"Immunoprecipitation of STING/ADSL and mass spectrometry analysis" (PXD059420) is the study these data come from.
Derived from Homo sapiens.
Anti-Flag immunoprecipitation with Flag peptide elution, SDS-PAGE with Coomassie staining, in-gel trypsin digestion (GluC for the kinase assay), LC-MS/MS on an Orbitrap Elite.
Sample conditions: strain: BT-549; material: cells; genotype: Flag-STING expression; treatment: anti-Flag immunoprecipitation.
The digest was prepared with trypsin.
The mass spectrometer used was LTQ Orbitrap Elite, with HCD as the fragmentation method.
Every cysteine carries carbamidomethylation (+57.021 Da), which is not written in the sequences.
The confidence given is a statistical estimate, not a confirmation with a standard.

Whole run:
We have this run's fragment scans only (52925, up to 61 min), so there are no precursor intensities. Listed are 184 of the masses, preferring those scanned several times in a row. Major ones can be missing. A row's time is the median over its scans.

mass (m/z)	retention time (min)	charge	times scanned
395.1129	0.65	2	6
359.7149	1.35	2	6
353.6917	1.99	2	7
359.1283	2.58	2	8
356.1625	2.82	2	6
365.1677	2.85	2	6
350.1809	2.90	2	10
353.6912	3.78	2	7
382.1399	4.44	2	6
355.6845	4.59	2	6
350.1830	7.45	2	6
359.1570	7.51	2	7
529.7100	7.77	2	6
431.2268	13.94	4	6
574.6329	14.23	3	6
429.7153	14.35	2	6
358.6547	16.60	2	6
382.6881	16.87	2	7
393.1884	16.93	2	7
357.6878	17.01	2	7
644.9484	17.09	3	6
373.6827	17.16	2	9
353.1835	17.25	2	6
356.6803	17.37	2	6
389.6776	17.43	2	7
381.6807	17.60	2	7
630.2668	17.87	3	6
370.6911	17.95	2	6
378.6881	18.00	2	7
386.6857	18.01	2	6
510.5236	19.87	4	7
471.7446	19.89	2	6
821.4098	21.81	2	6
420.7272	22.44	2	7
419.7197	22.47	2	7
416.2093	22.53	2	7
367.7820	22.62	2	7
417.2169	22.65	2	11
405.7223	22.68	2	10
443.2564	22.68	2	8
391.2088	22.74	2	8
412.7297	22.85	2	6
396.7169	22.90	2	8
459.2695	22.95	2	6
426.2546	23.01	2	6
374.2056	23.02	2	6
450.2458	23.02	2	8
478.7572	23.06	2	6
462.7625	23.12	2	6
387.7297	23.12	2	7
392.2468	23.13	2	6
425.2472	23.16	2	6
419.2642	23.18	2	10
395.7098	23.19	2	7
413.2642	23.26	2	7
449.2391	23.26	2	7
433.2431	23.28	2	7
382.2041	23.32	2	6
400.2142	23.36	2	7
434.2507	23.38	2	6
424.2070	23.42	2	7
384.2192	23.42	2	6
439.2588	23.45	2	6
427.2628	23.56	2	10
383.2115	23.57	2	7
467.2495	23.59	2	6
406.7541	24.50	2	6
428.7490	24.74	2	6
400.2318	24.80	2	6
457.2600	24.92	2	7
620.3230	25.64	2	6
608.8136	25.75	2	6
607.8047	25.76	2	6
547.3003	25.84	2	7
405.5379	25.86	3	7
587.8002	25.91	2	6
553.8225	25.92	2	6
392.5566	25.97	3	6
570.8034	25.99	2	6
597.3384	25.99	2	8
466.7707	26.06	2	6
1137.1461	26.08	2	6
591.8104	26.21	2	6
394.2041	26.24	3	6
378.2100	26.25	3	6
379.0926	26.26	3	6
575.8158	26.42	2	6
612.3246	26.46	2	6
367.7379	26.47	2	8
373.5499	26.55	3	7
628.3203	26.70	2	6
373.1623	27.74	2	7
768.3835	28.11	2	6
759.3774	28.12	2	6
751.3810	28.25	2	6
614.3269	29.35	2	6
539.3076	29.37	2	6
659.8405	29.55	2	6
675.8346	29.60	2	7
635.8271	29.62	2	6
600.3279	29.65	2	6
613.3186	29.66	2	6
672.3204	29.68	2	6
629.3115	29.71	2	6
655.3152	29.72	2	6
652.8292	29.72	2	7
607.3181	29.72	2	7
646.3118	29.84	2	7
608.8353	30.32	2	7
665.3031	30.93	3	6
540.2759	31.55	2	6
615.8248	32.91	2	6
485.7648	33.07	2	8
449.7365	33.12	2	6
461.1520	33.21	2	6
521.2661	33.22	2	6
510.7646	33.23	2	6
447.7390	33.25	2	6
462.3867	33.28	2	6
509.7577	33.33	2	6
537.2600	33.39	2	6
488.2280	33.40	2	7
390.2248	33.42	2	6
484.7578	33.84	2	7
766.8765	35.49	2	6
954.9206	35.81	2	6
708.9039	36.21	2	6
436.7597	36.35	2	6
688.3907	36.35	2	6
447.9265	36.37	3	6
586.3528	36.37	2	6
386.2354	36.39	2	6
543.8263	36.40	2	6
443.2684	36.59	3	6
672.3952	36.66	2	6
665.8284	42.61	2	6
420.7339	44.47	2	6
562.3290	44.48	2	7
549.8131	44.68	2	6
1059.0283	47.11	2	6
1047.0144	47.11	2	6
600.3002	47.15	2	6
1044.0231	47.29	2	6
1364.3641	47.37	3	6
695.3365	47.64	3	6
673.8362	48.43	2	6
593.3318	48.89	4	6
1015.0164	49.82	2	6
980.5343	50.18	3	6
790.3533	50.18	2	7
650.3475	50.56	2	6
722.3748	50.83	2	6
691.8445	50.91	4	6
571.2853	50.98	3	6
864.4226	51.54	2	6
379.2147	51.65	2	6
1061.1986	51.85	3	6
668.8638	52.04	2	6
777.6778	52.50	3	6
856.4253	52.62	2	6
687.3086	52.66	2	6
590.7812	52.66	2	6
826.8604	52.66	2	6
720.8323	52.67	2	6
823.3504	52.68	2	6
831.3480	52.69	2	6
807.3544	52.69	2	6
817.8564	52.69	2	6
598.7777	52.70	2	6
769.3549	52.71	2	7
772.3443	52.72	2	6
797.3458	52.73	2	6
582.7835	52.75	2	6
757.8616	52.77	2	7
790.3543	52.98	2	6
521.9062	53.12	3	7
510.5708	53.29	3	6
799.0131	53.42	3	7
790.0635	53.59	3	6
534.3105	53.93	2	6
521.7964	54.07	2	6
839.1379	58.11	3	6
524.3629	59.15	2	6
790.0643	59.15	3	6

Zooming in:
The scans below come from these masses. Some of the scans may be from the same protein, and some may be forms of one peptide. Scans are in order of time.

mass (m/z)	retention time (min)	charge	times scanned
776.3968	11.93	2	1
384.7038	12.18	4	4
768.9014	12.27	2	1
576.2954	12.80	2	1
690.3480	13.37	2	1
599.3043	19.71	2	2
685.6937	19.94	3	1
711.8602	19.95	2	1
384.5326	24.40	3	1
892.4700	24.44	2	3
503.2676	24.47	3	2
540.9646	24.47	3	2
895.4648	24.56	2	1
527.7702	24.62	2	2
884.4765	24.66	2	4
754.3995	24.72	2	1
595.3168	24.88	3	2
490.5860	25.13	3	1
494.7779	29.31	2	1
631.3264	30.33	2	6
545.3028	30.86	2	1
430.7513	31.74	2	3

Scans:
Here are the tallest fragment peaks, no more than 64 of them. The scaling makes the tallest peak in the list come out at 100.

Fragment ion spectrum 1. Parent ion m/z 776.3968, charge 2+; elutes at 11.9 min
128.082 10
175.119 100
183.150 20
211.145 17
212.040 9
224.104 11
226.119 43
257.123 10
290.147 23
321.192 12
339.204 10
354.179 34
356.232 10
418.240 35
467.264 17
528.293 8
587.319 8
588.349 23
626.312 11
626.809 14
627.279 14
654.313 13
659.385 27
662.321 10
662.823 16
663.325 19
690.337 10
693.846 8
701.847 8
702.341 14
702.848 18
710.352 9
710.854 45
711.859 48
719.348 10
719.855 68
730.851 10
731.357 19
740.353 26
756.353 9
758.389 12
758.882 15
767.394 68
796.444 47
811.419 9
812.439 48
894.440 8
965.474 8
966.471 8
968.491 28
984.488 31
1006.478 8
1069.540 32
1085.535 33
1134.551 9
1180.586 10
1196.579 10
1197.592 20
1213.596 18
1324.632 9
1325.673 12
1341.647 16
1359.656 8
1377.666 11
Ranking:
* LPQQTGDH(ox)AGIKDR [uncertain]
Fragment ions:
175.119 y1
183.150 a2
211.145 b2
226.119 internal PQ
257.123 internal QQ
290.147 y2
321.192 b3-H2O
339.204 b3
354.179 internal PQQ
418.240 y3
467.264 b4
588.349 y5
627.279 internal PQQTGD
659.385 y6
662.321 y12-H2O(2+)
662.823 y12-NH3(2+)
663.325 y12-NH3(2+) M+1
710.854 y13-H2O(2+)
719.855 y13(2+)
740.353 b7
767.394 parent-H2O(2+)
812.439 y7
966.471 y9-H2O
984.488 y9
1085.535 y10
1134.551 b11
1196.579 y11-NH3
1213.596 y11
1324.632 y12-NH3
1341.647 y12
1359.656 b13-H2O
1377.666 b13

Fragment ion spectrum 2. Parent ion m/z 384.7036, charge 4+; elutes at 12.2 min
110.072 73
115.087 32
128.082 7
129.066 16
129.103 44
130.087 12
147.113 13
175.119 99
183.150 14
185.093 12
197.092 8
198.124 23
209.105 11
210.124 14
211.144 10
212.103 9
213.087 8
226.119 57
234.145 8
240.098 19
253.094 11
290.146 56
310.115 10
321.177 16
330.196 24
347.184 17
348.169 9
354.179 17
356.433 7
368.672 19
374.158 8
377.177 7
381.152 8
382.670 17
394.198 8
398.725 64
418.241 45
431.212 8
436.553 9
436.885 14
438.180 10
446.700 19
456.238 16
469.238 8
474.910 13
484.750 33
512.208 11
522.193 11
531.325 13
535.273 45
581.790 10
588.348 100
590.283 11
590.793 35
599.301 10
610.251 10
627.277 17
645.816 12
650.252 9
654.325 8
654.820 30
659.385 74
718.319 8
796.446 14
Ranking:
* LPQQTGDHAGIKDR [secure]
Fragment ions:
110.072 imm(H)
129.066 internal AG
175.119 y1
183.150 a2
198.124 internal PQ-CO
209.105 internal HA
211.144 b2
226.119 internal PQ
253.094 internal DH
290.146 y2
310.115 internal GDH
330.196 y6(2+)
354.179 internal PQQ
356.433 y13(4+)
381.152 internal GDHA
398.725 y7(2+)
418.241 y3
456.238 y8(2+)
474.910 y13(3+)
484.750 y9(2+)
531.325 y4
535.273 y10(2+)
588.348 y5
590.793 y11-NH3(2+)
599.301 y11(2+)
627.277 internal PQQTGD
654.325 y12-H2O(2+)
654.820 y12-NH3(2+)
659.385 y6
796.446 y7

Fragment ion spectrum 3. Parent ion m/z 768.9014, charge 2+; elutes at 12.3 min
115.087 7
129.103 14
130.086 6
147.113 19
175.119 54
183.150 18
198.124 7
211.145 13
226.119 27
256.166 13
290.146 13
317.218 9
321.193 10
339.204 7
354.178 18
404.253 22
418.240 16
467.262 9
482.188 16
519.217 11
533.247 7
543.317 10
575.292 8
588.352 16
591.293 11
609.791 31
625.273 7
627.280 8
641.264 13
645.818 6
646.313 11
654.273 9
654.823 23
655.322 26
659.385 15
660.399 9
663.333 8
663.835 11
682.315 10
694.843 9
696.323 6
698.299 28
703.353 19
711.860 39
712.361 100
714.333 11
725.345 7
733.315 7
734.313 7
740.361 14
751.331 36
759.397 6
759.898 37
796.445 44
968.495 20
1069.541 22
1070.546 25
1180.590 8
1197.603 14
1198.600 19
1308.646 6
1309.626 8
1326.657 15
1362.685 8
Ranking:
* LPQQTGDHAGIKDR via the M+1 peak [secure]
Fragment ions:
175.119 y1
183.150 a2
198.124 internal PQ-CO
211.145 b2
226.119 internal PQ
290.146 y2
321.193 b3-H2O
339.204 b3
354.178 internal PQQ
418.240 y3
467.262 b4
588.352 y5
627.280 internal PQQTGD
654.823 y12-NH3(2+)
655.322 y12-NH3(2+) M+1
659.385 y6
663.333 y12(2+)
663.835 y12(2+) M+1
703.353 y13-NH3(2+)
711.860 y13(2+)
712.361 a7
740.361 b7
759.397 parent-H2O(2+)
759.898 parent-NH3(2+)
796.445 y7
968.495 y9
1069.541 y10
1070.546 y10 M+1
1197.603 y11
1198.600 y11 M+1
1308.646 y12-NH3

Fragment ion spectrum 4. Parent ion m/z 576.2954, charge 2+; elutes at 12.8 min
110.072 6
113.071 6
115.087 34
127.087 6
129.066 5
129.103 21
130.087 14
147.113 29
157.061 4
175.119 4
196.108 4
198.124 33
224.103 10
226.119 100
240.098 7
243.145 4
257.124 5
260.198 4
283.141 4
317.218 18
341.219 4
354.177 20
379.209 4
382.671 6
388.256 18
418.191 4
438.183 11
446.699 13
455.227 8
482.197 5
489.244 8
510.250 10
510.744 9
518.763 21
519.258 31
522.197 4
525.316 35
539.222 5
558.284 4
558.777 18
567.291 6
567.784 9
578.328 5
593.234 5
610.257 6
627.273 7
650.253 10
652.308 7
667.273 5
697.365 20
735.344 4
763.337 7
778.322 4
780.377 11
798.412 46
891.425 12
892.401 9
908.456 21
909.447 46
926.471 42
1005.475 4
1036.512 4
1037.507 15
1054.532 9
Ranking:
* PQQTGDHAGIK [secure]
Fragment ions:
110.072 imm(H)
129.066 internal AG
129.103 y1-H2O
130.087 y1-NH3
147.113 y1
198.124 a2
226.119 b2
257.124 internal QQ
260.198 y2
317.218 y3
354.177 b3
379.209 internal HAGI
382.671 b7(2+)
388.256 y4
418.191 b8(2+)
438.183 b9-NH3(2+)
446.699 b9(2+)
455.227 b4
518.763 y10-H2O(2+)
519.258 y10-NH3(2+)
525.316 y5
567.291 parent-H2O(2+)
567.784 parent-NH3(2+)
627.273 b6
697.365 y7
798.412 y8
892.401 b9
908.456 y9-H2O
909.447 y9-NH3
926.471 y9
1005.475 b10
1036.512 y10-H2O
1037.507 y10-NH3
1054.532 y10

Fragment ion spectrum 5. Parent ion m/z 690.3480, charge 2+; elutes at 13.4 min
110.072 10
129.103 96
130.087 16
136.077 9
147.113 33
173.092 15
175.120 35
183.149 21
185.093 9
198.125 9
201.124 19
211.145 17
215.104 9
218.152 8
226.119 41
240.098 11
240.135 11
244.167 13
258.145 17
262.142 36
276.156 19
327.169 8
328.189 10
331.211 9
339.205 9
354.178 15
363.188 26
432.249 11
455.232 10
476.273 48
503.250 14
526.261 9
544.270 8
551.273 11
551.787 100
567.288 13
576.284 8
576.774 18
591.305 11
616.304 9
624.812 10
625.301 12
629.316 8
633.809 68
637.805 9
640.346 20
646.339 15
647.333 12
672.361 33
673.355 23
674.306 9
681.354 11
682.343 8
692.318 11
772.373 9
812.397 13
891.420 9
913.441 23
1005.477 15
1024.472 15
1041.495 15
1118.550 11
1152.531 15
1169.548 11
Compared with scan 2, the neutral mass is about 156.10 Da lighter. Shared peaks include that scan's b2. Moved by the same mass: that scan's y3 to 262.142 (y2 here), y5 to 432.249 (y4 here), y7 to 640.346 (y6 here).
Ranking:
* LPQQTGDHAGIKD [secure]
Fragment ions:
110.072 imm(H)
183.149 a2
211.145 b2
262.142 y2
339.205 b3
354.178 internal PQQ
432.249 y4
503.250 b10(2+)
551.273 b5-NH3
576.284 y11-H2O(2+)
576.774 y11-NH3(2+)
624.812 y12-H2O(2+)
625.301 y12-NH3(2+)
633.809 y12(2+)
640.346 y6
681.354 parent-H2O(2+)
812.397 y8
913.441 y9
1005.477 b10
1024.472 y10-NH3
1041.495 y10
1118.550 b11
1152.531 y11-NH3
1169.548 y11

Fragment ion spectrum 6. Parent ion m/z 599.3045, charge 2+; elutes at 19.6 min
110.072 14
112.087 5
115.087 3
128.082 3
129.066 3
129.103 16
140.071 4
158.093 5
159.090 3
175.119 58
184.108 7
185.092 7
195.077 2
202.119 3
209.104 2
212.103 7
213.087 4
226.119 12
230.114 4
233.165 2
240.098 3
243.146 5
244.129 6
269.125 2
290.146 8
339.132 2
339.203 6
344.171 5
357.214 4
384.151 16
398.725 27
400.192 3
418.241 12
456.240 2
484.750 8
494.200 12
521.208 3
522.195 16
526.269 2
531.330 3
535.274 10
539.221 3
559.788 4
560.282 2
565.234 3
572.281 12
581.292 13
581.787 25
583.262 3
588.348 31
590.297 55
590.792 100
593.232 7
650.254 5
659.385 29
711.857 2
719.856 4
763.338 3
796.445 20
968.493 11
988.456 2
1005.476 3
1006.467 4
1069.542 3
Relative to scan 2, this peptide measures about 338.19 Da lighter. The peaks in common include scan 2's y4, y5, y6, y7, y7(2+), y8(2+), y9(2+) and y10(2+).
Ranking:
* QTGDHAGIKDR [secure]
Fragment ions:
110.072 imm(H)
112.087 imm(R-NH3)
129.066 internal AG
158.093 y1-NH3
175.119 y1
202.119 a2
209.104 internal HA
212.103 b2-H2O
213.087 b2-NH3
230.114 b2
244.129 internal KD
269.125 b3-H2O
290.146 y2
357.214 internal IKD
384.151 b4-H2O
398.725 y7(2+)
418.241 y3
456.240 y8(2+)
484.750 y9(2+)
521.208 b5-H2O
522.195 b5-NH3
526.269 y10-H2O(2+)
531.330 y4
535.274 y10(2+)
539.221 b5
588.348 y5
590.297 parent-H2O(2+)
590.792 parent-NH3(2+)
593.232 b6-NH3
650.254 b7-NH3
659.385 y6
763.338 b8-NH3
796.445 y7
968.493 y9
1005.476 b10-H2O
1006.467 b10-NH3
1069.542 y10

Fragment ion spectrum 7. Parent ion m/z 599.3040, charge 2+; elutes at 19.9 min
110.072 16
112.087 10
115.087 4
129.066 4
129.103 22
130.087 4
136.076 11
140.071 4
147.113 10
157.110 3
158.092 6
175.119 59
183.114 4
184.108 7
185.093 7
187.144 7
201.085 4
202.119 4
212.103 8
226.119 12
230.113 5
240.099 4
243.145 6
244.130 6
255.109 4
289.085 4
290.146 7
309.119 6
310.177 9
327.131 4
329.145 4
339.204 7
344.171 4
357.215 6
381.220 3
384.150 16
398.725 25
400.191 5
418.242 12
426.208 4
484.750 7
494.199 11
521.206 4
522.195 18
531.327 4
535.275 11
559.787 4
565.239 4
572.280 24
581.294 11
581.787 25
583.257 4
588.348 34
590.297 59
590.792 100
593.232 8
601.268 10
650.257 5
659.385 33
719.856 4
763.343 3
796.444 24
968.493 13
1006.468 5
Same precursor as scan 6 and at about the same time. Recurring here: scan 6's y4, y5, y6, y7, y7(2+), y9, y9(2+) and y10(2+).
Ranking:
* QTGDHAGIKDR [secure]
Fragment ions:
110.072 imm(H)
112.087 imm(R-NH3)
129.066 internal AG
157.110 y1-H2O
158.092 y1-NH3
175.119 y1
202.119 a2
212.103 b2-H2O
230.113 b2
244.130 internal KD
290.146 y2
357.215 internal IKD
384.150 b4-H2O
398.725 y7(2+)
418.242 y3
484.750 y9(2+)
521.206 b5-H2O
522.195 b5-NH3
531.327 y4
535.275 y10(2+)
588.348 y5
590.297 parent-H2O(2+)
590.792 parent-NH3(2+)
593.232 b6-NH3
650.257 b7-NH3
659.385 y6
763.343 b8-NH3
796.444 y7
968.493 y9
1006.468 b10-NH3

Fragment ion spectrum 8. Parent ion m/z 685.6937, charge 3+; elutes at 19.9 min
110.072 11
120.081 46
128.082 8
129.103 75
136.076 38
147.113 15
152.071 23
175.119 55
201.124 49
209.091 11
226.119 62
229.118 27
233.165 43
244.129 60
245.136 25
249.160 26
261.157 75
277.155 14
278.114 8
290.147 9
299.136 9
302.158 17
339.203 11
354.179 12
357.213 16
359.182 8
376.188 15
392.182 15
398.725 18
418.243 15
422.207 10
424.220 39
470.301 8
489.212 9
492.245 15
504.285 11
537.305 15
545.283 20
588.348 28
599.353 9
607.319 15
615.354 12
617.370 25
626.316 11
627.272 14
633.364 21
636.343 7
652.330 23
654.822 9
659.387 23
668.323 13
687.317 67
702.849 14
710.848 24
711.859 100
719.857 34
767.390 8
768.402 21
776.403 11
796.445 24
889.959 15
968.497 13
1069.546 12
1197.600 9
Ranking:
* FLDKLP(ox)QQTGDHAGIKDR [outside chance]
Fragment ions:
110.072 imm(H)
120.081 imm(F)
175.119 y1
233.165 a2
244.129 b4-NH3(2+)
261.157 b2
290.147 y2
357.213 internal LDK
376.188 b3
398.725 y7(2+)
418.243 y3
470.301 internal LDKL
504.285 b4
588.348 y5
599.353 b5-H2O
617.370 b5
654.822 y12-NH3(2+)
659.387 y6
710.848 y13-H2O(2+)
719.857 y13(2+)
767.390 y14-H2O(2+)
776.403 y14(2+)
796.445 y7
968.497 y9
1069.546 y10
1197.600 y11

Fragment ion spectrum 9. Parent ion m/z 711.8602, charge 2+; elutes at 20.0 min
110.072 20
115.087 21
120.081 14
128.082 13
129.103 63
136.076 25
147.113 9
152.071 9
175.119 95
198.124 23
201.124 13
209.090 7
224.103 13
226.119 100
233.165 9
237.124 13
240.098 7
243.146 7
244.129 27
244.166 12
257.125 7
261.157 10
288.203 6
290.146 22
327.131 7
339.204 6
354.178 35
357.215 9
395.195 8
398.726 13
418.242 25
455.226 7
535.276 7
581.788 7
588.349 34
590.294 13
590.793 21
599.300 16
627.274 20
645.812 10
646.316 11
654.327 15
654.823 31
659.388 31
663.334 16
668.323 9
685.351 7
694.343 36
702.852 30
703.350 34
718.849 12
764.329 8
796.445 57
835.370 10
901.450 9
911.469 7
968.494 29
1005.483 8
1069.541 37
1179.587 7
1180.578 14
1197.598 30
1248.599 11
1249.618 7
Relative to scan 2, this peptide measures about 113.08 Da lighter. Recurring here: that scan's y2, y3, y5, y6, y7, y7(2+), y10(2+) and y11(2+).
Ranking:
* PQQTGDHAGIKDR [secure]
Fragment ions:
110.072 imm(H)
175.119 y1
198.124 a2
209.090 b2-NH3
226.119 b2
244.129 internal KD
257.125 internal QQ
290.146 y2
354.178 b3
357.215 internal IKD
398.726 y7(2+)
418.242 y3
455.226 b4
535.276 y10(2+)
588.349 y5
590.294 y11-H2O(2+)
590.793 y11-NH3(2+)
599.300 y11(2+)
627.274 b6
654.327 y12-H2O(2+)
654.823 y12-NH3(2+)
659.388 y6
663.334 y12(2+)
702.852 parent-H2O(2+)
703.350 parent-NH3(2+)
764.329 b7
796.445 y7
835.370 b8
911.469 y8
968.494 y9
1005.483 b10
1069.541 y10
1179.587 y11-H2O
1180.578 y11-NH3
1197.598 y11
1248.599 b12

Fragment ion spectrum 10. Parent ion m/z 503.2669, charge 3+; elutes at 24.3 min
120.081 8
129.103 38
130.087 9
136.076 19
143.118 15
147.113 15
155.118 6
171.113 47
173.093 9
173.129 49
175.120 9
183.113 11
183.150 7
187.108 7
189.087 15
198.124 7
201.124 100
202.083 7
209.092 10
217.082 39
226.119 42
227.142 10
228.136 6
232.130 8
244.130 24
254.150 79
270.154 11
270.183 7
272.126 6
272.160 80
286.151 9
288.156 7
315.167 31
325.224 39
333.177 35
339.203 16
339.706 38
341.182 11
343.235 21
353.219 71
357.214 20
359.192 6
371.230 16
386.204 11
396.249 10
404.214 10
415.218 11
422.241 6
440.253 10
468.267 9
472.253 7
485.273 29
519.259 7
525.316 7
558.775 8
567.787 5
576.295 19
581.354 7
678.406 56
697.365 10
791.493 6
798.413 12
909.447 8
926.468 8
Relative to scan 4, the neutral mass is about 356.20 Da heavier. Recurring here: scan 4's y1, y5, y7, y8 and y9.
Ranking:
* DKLPQQTGDHAGIK [secure]
Fragment ions:
129.103 y1-H2O
130.087 y1-NH3
147.113 y1
226.119 b2-H2O
244.130 b2
339.203 b3-H2O
357.214 b3
371.230 y4-NH3
519.259 y10-NH3(2+)
525.316 y5
567.787 y11-NH3(2+)
576.295 y11(2+)
697.365 y7
798.413 y8
909.447 y9-NH3
926.468 y9

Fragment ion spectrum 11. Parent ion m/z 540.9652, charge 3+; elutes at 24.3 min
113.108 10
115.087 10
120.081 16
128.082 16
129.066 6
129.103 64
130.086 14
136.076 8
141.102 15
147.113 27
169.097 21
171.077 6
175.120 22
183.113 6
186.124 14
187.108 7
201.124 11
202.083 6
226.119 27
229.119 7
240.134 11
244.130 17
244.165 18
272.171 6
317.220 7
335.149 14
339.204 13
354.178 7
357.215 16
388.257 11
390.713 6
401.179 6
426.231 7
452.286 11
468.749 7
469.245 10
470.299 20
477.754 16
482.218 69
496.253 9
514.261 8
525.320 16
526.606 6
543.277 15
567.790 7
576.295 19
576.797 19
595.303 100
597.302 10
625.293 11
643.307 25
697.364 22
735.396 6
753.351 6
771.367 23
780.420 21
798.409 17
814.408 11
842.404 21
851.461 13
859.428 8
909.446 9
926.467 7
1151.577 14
Compared with scan 10, the neutral mass is about 113.09 Da heavier. Recurring here: scan 10's y1, y5, y7, y8, y9 and y11(2+). Moved by the same mass: that scan's b2 to 357.215 (b3 here), b3 to 470.299 (b4 here).
Ranking:
* LDKLPQQTGDHAGIK [secure]
Fragment ions:
129.103 y1-H2O
130.086 y1-NH3
147.113 y1
201.124 a2
229.119 b2
317.220 y3
339.204 b3-H2O
354.178 internal PQQ
357.215 b3
388.257 y4
452.286 b4-H2O
470.299 b4
525.320 y5
576.295 y11(2+)
576.797 y11(2+) M+1
697.364 y7
798.409 y8
909.446 y9-NH3
926.467 y9
1151.577 y11

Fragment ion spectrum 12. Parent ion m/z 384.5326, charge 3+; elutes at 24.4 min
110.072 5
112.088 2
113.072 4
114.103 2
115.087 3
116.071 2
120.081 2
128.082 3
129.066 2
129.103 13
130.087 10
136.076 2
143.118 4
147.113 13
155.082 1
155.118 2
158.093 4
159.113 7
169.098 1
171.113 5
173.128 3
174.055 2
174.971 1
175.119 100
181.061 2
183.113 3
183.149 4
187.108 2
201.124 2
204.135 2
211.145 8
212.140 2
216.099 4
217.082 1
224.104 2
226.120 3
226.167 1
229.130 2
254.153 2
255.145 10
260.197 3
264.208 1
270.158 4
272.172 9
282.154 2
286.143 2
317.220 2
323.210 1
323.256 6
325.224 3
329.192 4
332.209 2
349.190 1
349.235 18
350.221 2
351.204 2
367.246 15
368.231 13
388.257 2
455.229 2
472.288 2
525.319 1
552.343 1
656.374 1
Same neutral mass as scan 4, in a different charge state, but 12 min later. Shared peaks include scan 4's b2, b4, y1, y2, y3, y4 and y5.
Ranking:
* PQQTGDHAGIK [probable]
Fragment ions:
110.072 imm(H)
129.103 y1-H2O
130.087 y1-NH3
147.113 y1
159.113 y3(2+)
226.120 b2
260.197 y2
317.220 y3
349.190 y7(2+)
388.257 y4
455.229 b4
525.319 y5

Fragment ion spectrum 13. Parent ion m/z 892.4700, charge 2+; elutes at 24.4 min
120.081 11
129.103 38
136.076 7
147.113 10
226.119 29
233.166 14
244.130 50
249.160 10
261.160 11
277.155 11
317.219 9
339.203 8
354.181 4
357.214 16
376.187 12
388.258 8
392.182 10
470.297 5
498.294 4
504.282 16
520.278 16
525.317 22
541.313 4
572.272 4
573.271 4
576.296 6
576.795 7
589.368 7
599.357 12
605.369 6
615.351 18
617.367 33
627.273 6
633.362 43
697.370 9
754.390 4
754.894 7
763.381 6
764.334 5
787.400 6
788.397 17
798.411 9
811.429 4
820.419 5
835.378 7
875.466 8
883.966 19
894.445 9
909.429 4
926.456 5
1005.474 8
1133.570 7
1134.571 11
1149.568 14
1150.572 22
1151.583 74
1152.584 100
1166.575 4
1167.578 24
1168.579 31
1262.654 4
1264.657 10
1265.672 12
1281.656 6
Ranking: unknown

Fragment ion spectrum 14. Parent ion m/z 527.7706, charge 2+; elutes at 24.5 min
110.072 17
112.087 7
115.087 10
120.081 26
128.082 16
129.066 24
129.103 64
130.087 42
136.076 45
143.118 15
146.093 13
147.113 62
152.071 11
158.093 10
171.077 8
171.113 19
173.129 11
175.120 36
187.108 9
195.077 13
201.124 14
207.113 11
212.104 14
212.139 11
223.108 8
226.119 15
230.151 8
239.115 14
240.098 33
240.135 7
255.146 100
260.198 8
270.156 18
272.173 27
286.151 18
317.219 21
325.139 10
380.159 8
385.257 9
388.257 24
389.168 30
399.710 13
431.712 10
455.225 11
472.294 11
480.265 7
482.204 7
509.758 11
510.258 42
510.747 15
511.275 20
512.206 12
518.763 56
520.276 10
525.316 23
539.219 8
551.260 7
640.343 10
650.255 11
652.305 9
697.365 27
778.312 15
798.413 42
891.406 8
Compared with scan 12, the neutral mass is about 97.05 Da lighter. The peaks in common include scan 12's y1, y2, y3, y4 and y5.
Ranking:
* QQTGDHAGIK [secure]
Fragment ions:
110.072 imm(H)
129.103 y1-H2O
130.087 y1-NH3
147.113 y1
239.115 b2-H2O
240.098 b2-NH3
260.198 y2
317.219 y3
325.139 b6-H2O(2+)
388.257 y4
389.168 b8-H2O(2+)
399.710 y8(2+)
455.225 y9-NH3(2+)
512.206 b5-H2O
518.763 parent-H2O(2+)
525.316 y5
640.343 y6
650.255 b6-NH3
697.365 y7
778.312 b8-NH3
798.413 y8
891.406 b9-NH3

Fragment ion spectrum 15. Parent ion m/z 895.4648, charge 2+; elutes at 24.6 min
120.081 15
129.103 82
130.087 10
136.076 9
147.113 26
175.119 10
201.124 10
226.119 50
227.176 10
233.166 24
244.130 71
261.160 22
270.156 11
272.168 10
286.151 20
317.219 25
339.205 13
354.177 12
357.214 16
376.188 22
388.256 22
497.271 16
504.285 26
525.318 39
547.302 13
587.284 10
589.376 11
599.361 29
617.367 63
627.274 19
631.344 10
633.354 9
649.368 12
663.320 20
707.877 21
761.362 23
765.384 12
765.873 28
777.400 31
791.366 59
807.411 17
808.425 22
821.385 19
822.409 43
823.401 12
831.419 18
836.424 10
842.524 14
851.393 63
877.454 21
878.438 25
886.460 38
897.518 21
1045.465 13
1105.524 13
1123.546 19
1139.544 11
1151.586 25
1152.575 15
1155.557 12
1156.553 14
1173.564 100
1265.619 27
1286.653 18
Relative to scan 11, this peptide measures about 169.04 Da heavier. The peaks in common include scan 11's y1, y3, y4 and y5.
Ranking:
* FLDKLPQQTGDHAGIK with a sodium ion in place of a proton (+21.982 Da) (unlocalised) [probable]
Fragment ions:
120.081 imm(F)
129.103 y1-H2O
130.087 y1-NH3
147.113 y1
226.119 internal PQ
233.166 a2
244.130 internal DK
261.160 b2
317.219 y3
339.205 internal LPQ
354.177 internal PQQ
357.214 internal LDK
376.188 b3
388.256 y4
504.285 b4
525.318 y5
587.284 y11(2+)
589.376 a5
599.361 b5-H2O
617.367 b5
707.877 y13(2+)
765.384 y14(2+)
765.873 b14(2+)
822.409 b15(2+)
886.460 parent-H2O(2+)
1155.557 y11-H2O
1156.553 y11-H2O M+1
1173.564 y11
1265.619 b11
1286.653 y12

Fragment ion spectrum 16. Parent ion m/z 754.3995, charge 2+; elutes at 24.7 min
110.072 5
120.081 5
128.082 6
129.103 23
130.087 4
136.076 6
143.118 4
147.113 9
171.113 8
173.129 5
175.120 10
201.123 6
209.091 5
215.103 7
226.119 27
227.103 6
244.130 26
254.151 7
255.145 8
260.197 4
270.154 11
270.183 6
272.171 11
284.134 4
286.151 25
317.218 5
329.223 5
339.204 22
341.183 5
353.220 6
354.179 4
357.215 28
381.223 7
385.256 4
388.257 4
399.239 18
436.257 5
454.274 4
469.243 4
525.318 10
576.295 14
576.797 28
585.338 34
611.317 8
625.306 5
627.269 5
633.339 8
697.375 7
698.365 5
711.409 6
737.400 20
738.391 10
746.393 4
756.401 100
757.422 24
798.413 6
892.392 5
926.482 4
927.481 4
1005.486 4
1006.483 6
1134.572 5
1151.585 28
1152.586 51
The same neutral mass as scan 10, in a different charge state and at about the same time. The peaks in common include scan 10's b2, b3, y1, y5, y8, y9 and y11(2+).
Ranking:
* DKLPQQTGDHAGIK [secure]
Fragment ions:
110.072 imm(H)
129.103 y1-H2O
130.087 y1-NH3
147.113 y1
226.119 b2-H2O
227.103 b2-NH3
244.130 b2
260.197 y2
317.218 y3
329.223 a3
339.204 b3-H2O
354.179 internal PQQ
357.215 b3
388.257 y4
436.257 b4-H2O
454.274 b4
525.318 y5
576.295 y11(2+)
798.413 y8
926.482 y9
927.481 y9 M+1
1151.585 y11

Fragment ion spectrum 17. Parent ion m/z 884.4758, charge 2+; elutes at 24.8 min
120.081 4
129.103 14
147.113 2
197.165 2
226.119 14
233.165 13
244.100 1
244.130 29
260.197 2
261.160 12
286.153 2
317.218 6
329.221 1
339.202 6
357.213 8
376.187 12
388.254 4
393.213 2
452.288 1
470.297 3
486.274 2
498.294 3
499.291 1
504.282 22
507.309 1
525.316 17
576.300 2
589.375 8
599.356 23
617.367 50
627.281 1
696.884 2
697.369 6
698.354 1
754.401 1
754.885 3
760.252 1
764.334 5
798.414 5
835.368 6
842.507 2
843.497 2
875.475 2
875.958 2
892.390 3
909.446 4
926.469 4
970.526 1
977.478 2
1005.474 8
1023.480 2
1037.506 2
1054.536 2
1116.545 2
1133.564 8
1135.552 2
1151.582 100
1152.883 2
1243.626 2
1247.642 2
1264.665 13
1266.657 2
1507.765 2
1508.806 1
Compared with scan 15, the neutral mass is about 21.98 Da lighter. Recurring here: scan 15's b2, b3, b4, b5, y1, y3, y4 and y5. Moved by the same mass, divided by the ion's charge: scan 15's b11 to 1243.626, b14(2+) to 754.885, y11 to 1151.582, y11(2+) to 576.300, y12 to 1264.665.
Ranking:
* FLDKLPQQTGDHAGIK [secure]
Fragment ions:
120.081 imm(F)
129.103 y1-H2O
147.113 y1
226.119 internal PQ
233.165 a2
244.130 internal DK
260.197 y2
261.160 b2
317.218 y3
339.202 internal LPQ
357.213 internal LDK
376.187 b3
388.254 y4
470.297 internal LDKL
486.274 b4-H2O
504.282 b4
525.316 y5
576.300 y11(2+)
589.375 a5
599.356 b5-H2O
617.367 b5
696.884 y13(2+)
697.369 y7
754.401 y14(2+)
754.885 b14(2+)
798.414 y8
875.475 parent-H2O(2+)
875.958 parent-NH3(2+)
909.446 y9-NH3
926.469 y9
970.526 b8
1037.506 y10-NH3
1054.536 y10
1133.564 y11-H2O
1151.582 y11
1243.626 b11
1247.642 y12-NH3
1264.665 y12

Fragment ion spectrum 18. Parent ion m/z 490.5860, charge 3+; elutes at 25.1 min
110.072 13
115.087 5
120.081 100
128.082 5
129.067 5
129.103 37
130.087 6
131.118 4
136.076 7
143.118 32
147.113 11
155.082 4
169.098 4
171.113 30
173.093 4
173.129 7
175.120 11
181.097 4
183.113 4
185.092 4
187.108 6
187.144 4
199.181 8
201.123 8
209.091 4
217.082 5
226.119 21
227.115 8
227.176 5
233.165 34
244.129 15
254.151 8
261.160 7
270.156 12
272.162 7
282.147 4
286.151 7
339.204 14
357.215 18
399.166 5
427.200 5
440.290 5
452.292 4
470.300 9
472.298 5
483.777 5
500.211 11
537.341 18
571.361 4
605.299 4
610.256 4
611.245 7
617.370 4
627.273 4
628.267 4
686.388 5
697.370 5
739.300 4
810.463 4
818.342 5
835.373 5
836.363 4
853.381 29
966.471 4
Relative to scan 17, this peptide measures about 298.20 Da lighter. Shared peaks include that scan's b2 and b5. Moved by the same mass: scan 17's y5 to 227.115 (y2 here), y7 to 399.166 (y4 here), y8 to 500.211 (y5 here), y9 to 628.267 (y6 here), y11 to 853.381 (y8 here).
Ranking:
* FLDKLPQQTGDHA [secure]
Fragment ions:
110.072 imm(H)
120.081 imm(F)
226.119 internal PQ
227.115 y2
233.165 a2
244.129 b4-NH3(2+)
261.160 b2
339.204 internal LPQ
357.215 internal LDK
399.166 y4
427.200 y8(2+)
470.300 internal LDKL
500.211 y5
605.299 y11(2+)
610.256 y6-H2O
611.245 y6-NH3
617.370 b5
627.273 internal PQQTGD
628.267 y6
739.300 y7-NH3
835.373 y8-H2O
836.363 y8-NH3
853.381 y8
966.471 y9

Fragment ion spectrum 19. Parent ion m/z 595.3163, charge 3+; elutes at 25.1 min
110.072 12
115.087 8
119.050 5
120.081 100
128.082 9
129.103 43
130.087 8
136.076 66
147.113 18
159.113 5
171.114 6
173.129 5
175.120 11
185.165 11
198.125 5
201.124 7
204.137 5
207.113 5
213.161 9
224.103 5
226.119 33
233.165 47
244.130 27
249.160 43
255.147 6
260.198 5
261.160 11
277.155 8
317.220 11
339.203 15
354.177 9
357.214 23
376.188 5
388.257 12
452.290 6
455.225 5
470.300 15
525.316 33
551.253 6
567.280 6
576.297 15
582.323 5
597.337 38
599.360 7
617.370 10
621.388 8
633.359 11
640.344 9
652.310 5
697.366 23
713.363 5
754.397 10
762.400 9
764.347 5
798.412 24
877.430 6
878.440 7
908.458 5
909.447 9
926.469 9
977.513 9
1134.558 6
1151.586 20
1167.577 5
Ranking: unidentified

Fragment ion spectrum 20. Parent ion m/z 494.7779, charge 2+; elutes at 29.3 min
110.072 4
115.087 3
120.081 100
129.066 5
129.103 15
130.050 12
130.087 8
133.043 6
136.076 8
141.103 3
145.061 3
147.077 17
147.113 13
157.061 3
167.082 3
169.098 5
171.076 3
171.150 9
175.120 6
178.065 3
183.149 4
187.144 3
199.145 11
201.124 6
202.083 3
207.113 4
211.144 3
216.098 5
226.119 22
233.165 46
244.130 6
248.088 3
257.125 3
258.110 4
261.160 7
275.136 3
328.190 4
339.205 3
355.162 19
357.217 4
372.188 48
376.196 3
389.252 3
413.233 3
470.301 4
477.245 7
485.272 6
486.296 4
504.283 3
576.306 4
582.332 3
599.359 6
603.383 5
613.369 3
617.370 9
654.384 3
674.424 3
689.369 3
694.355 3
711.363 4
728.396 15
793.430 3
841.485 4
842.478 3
Relative to scan 18, this peptide measures about 481.19 Da lighter. The peaks in common include that scan's b2 and b5. Shifted by that mass: that scan's y6 to 147.077 (y1 here), y8 to 372.188 (y3 here), y9 to 485.272 (y4 here).
Ranking:
* FLDKLPQQ [secure]
Fragment ions:
120.081 imm(F)
129.066 y1-H2O
130.050 y1-NH3
147.077 y1
183.149 internal LP-CO
211.144 internal LP
226.119 internal PQ
233.165 a2
244.130 b4-NH3(2+)
257.125 y2-H2O
258.110 y2-NH3
261.160 b2
275.136 y2
339.205 internal LPQ
355.162 y3-NH3
357.217 internal LDK
372.188 y3
413.233 b7-NH3(2+)
470.301 internal LDKL
485.272 y4
504.283 b4
599.359 b5-H2O
613.369 y5
617.370 b5
711.363 y6-NH3
728.396 y6
841.485 y7
842.478 b7

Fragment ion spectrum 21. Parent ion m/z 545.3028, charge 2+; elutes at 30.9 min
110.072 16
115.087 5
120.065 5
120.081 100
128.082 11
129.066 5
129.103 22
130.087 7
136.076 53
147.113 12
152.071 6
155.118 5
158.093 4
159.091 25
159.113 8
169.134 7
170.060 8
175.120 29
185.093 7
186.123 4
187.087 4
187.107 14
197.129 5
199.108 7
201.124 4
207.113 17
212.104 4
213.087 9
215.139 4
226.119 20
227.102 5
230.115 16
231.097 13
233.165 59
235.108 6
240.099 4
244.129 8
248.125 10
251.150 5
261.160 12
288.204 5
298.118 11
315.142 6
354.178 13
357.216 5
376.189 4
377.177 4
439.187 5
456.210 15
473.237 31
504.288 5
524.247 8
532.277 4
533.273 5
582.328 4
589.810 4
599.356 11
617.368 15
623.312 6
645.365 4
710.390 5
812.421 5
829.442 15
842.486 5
Compared with scan 20, the neutral mass is about 101.05 Da heavier. Recurring here: that scan's b2, b4, b5 and b7. Shifted by that mass: scan 20's y1 to 248.125 (y2 here), y3 to 473.237 (y4 here), y6 to 829.442 (y7 here).
Ranking:
* FLDKLPQQT [secure]
Fragment ions:
120.065 y1
120.081 imm(F)
226.119 internal PQ
230.115 y2-H2O
231.097 y2-NH3
233.165 a2
244.129 b4-NH3(2+)
248.125 y2
261.160 b2
354.178 internal PQQ
357.216 internal LDK
376.189 b3
456.210 y4-NH3
473.237 y4
504.288 b4
599.356 b5-H2O
617.368 b5
812.421 y7-NH3
829.442 y7
842.486 b7

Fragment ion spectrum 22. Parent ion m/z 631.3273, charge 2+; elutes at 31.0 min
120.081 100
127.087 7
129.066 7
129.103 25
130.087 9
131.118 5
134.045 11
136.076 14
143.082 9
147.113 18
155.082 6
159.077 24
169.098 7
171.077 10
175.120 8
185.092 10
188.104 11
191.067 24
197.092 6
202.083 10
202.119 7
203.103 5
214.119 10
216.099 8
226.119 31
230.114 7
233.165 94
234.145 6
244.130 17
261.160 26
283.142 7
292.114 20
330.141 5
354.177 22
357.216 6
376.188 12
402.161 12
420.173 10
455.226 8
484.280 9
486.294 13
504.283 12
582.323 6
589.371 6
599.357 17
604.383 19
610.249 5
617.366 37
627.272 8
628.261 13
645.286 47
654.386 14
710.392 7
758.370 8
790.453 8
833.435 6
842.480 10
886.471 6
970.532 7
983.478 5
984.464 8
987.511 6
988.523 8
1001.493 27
Against scan 21, the neutral mass is about 172.05 Da heavier. Recurring here: that scan's b2, b3, b4, b5 and b7. Moved by the same mass: scan 21's y1 to 292.114 (y3 here), y2 to 420.173 (y4 here), y4 to 645.286 (y6 here), y7 to 1001.493 (y9 here).
Ranking:
* FLDKLPQQTGD [secure]
Fragment ions:
120.081 imm(F)
134.045 y1
159.077 internal TG
191.067 y2
202.119 internal QT-CO
226.119 internal PQ
230.114 internal QT
233.165 a2
244.130 internal DK
261.160 b2
292.114 y3
354.177 internal PQQ
357.216 internal LDK
376.188 b3
402.161 y4-H2O
420.173 y4
455.226 internal PQQT
504.283 b4
589.371 a5
599.357 b5-H2O
617.366 b5
627.272 y6-H2O
628.261 y6-NH3
645.286 y6
758.370 y7
842.480 b7
886.471 y8
970.532 b8
983.478 y9-H2O
984.464 y9-NH3
1001.493 y9

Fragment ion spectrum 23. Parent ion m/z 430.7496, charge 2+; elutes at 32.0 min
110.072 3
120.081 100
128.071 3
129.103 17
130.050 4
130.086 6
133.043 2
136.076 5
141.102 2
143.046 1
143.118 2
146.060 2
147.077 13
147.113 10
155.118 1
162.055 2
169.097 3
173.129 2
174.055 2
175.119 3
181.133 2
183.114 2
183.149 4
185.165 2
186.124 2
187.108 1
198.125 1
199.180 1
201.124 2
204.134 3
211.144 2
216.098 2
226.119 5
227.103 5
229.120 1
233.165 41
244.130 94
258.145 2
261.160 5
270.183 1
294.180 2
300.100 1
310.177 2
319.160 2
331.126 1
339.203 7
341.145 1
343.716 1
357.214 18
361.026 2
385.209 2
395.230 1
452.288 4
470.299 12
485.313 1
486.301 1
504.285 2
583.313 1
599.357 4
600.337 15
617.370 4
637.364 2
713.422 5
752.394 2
Against scan 20, this peptide measures about 128.06 Da lighter. Recurring here: that scan's b2, b4, b5 and y1. Shifted by that mass: scan 20's y3 to 244.130 (y2 here), y4 to 357.214 (y3 here), y5 to 485.313 (y4 here), y6 to 600.337 (y5 here), y7 to 713.422 (y6 here).
Ranking:
* FLDKLPQ [secure]
Fragment ions:
120.081 imm(F)
130.050 y1-NH3
147.077 y1
183.149 internal LP-CO
201.124 internal LD-CO
211.144 internal LP
226.119 y2-H2O
227.103 y2-NH3
229.120 internal LD
233.165 a2
244.130 y2
261.160 b2
339.203 y3-H2O
357.214 y3
470.299 internal LDKL
485.313 y4
504.285 b4
583.313 y5-NH3
599.357 b5-H2O
600.337 y5
617.370 b5
713.422 y6

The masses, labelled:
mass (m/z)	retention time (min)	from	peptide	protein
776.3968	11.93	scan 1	LPQQTGDH(ox)AGIKDR (uncertain)	STING1, if the peptide is right
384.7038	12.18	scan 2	LPQQTGDHAGIKDR	STING1
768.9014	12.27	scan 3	LPQQTGDHAGIKDR via the M+1 peak	STING1
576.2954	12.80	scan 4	PQQTGDHAGIK	STING1
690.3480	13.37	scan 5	LPQQTGDHAGIKD	STING1
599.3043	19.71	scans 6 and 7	QTGDHAGIKDR	STING1
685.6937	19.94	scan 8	FLDKLP(ox)QQTGDHAGIKDR (only a guess)	STING1, if the peptide is right
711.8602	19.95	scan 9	PQQTGDHAGIKDR	STING1
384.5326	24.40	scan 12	PQQTGDHAGIK	STING1
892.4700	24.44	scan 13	unassigned	-
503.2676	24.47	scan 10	DKLPQQTGDHAGIK	STING1
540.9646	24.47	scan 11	LDKLPQQTGDHAGIK	STING1
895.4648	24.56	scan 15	FLDKLPQQTGDHAGIK and a sodium ion in place of a proton (+21.982 Da), position not fixed by the fragments	STING1
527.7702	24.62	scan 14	QQTGDHAGIK	STING1
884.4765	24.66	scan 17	FLDKLPQQTGDHAGIK	STING1
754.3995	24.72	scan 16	DKLPQQTGDHAGIK	STING1
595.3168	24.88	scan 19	unassigned	-
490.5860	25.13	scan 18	FLDKLPQQTGDHA	STING1
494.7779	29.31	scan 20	FLDKLPQQ	STING1
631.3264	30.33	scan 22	FLDKLPQQTGD	STING1
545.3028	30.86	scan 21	FLDKLPQQT	STING1
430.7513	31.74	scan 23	FLDKLPQ	STING1

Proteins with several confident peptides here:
- Scans 2, 3, 4, 5, 6, 7, 9, 10, 11, 12, 14, 15, 16, 17, 18, 20, 21, 22 and 23: 14 peptides of Stimulator of interferon genes protein (STING1, Q86WV6). These scans cover residues 221-238 of its 379 residues. Scans 1 and 8 may belong here too.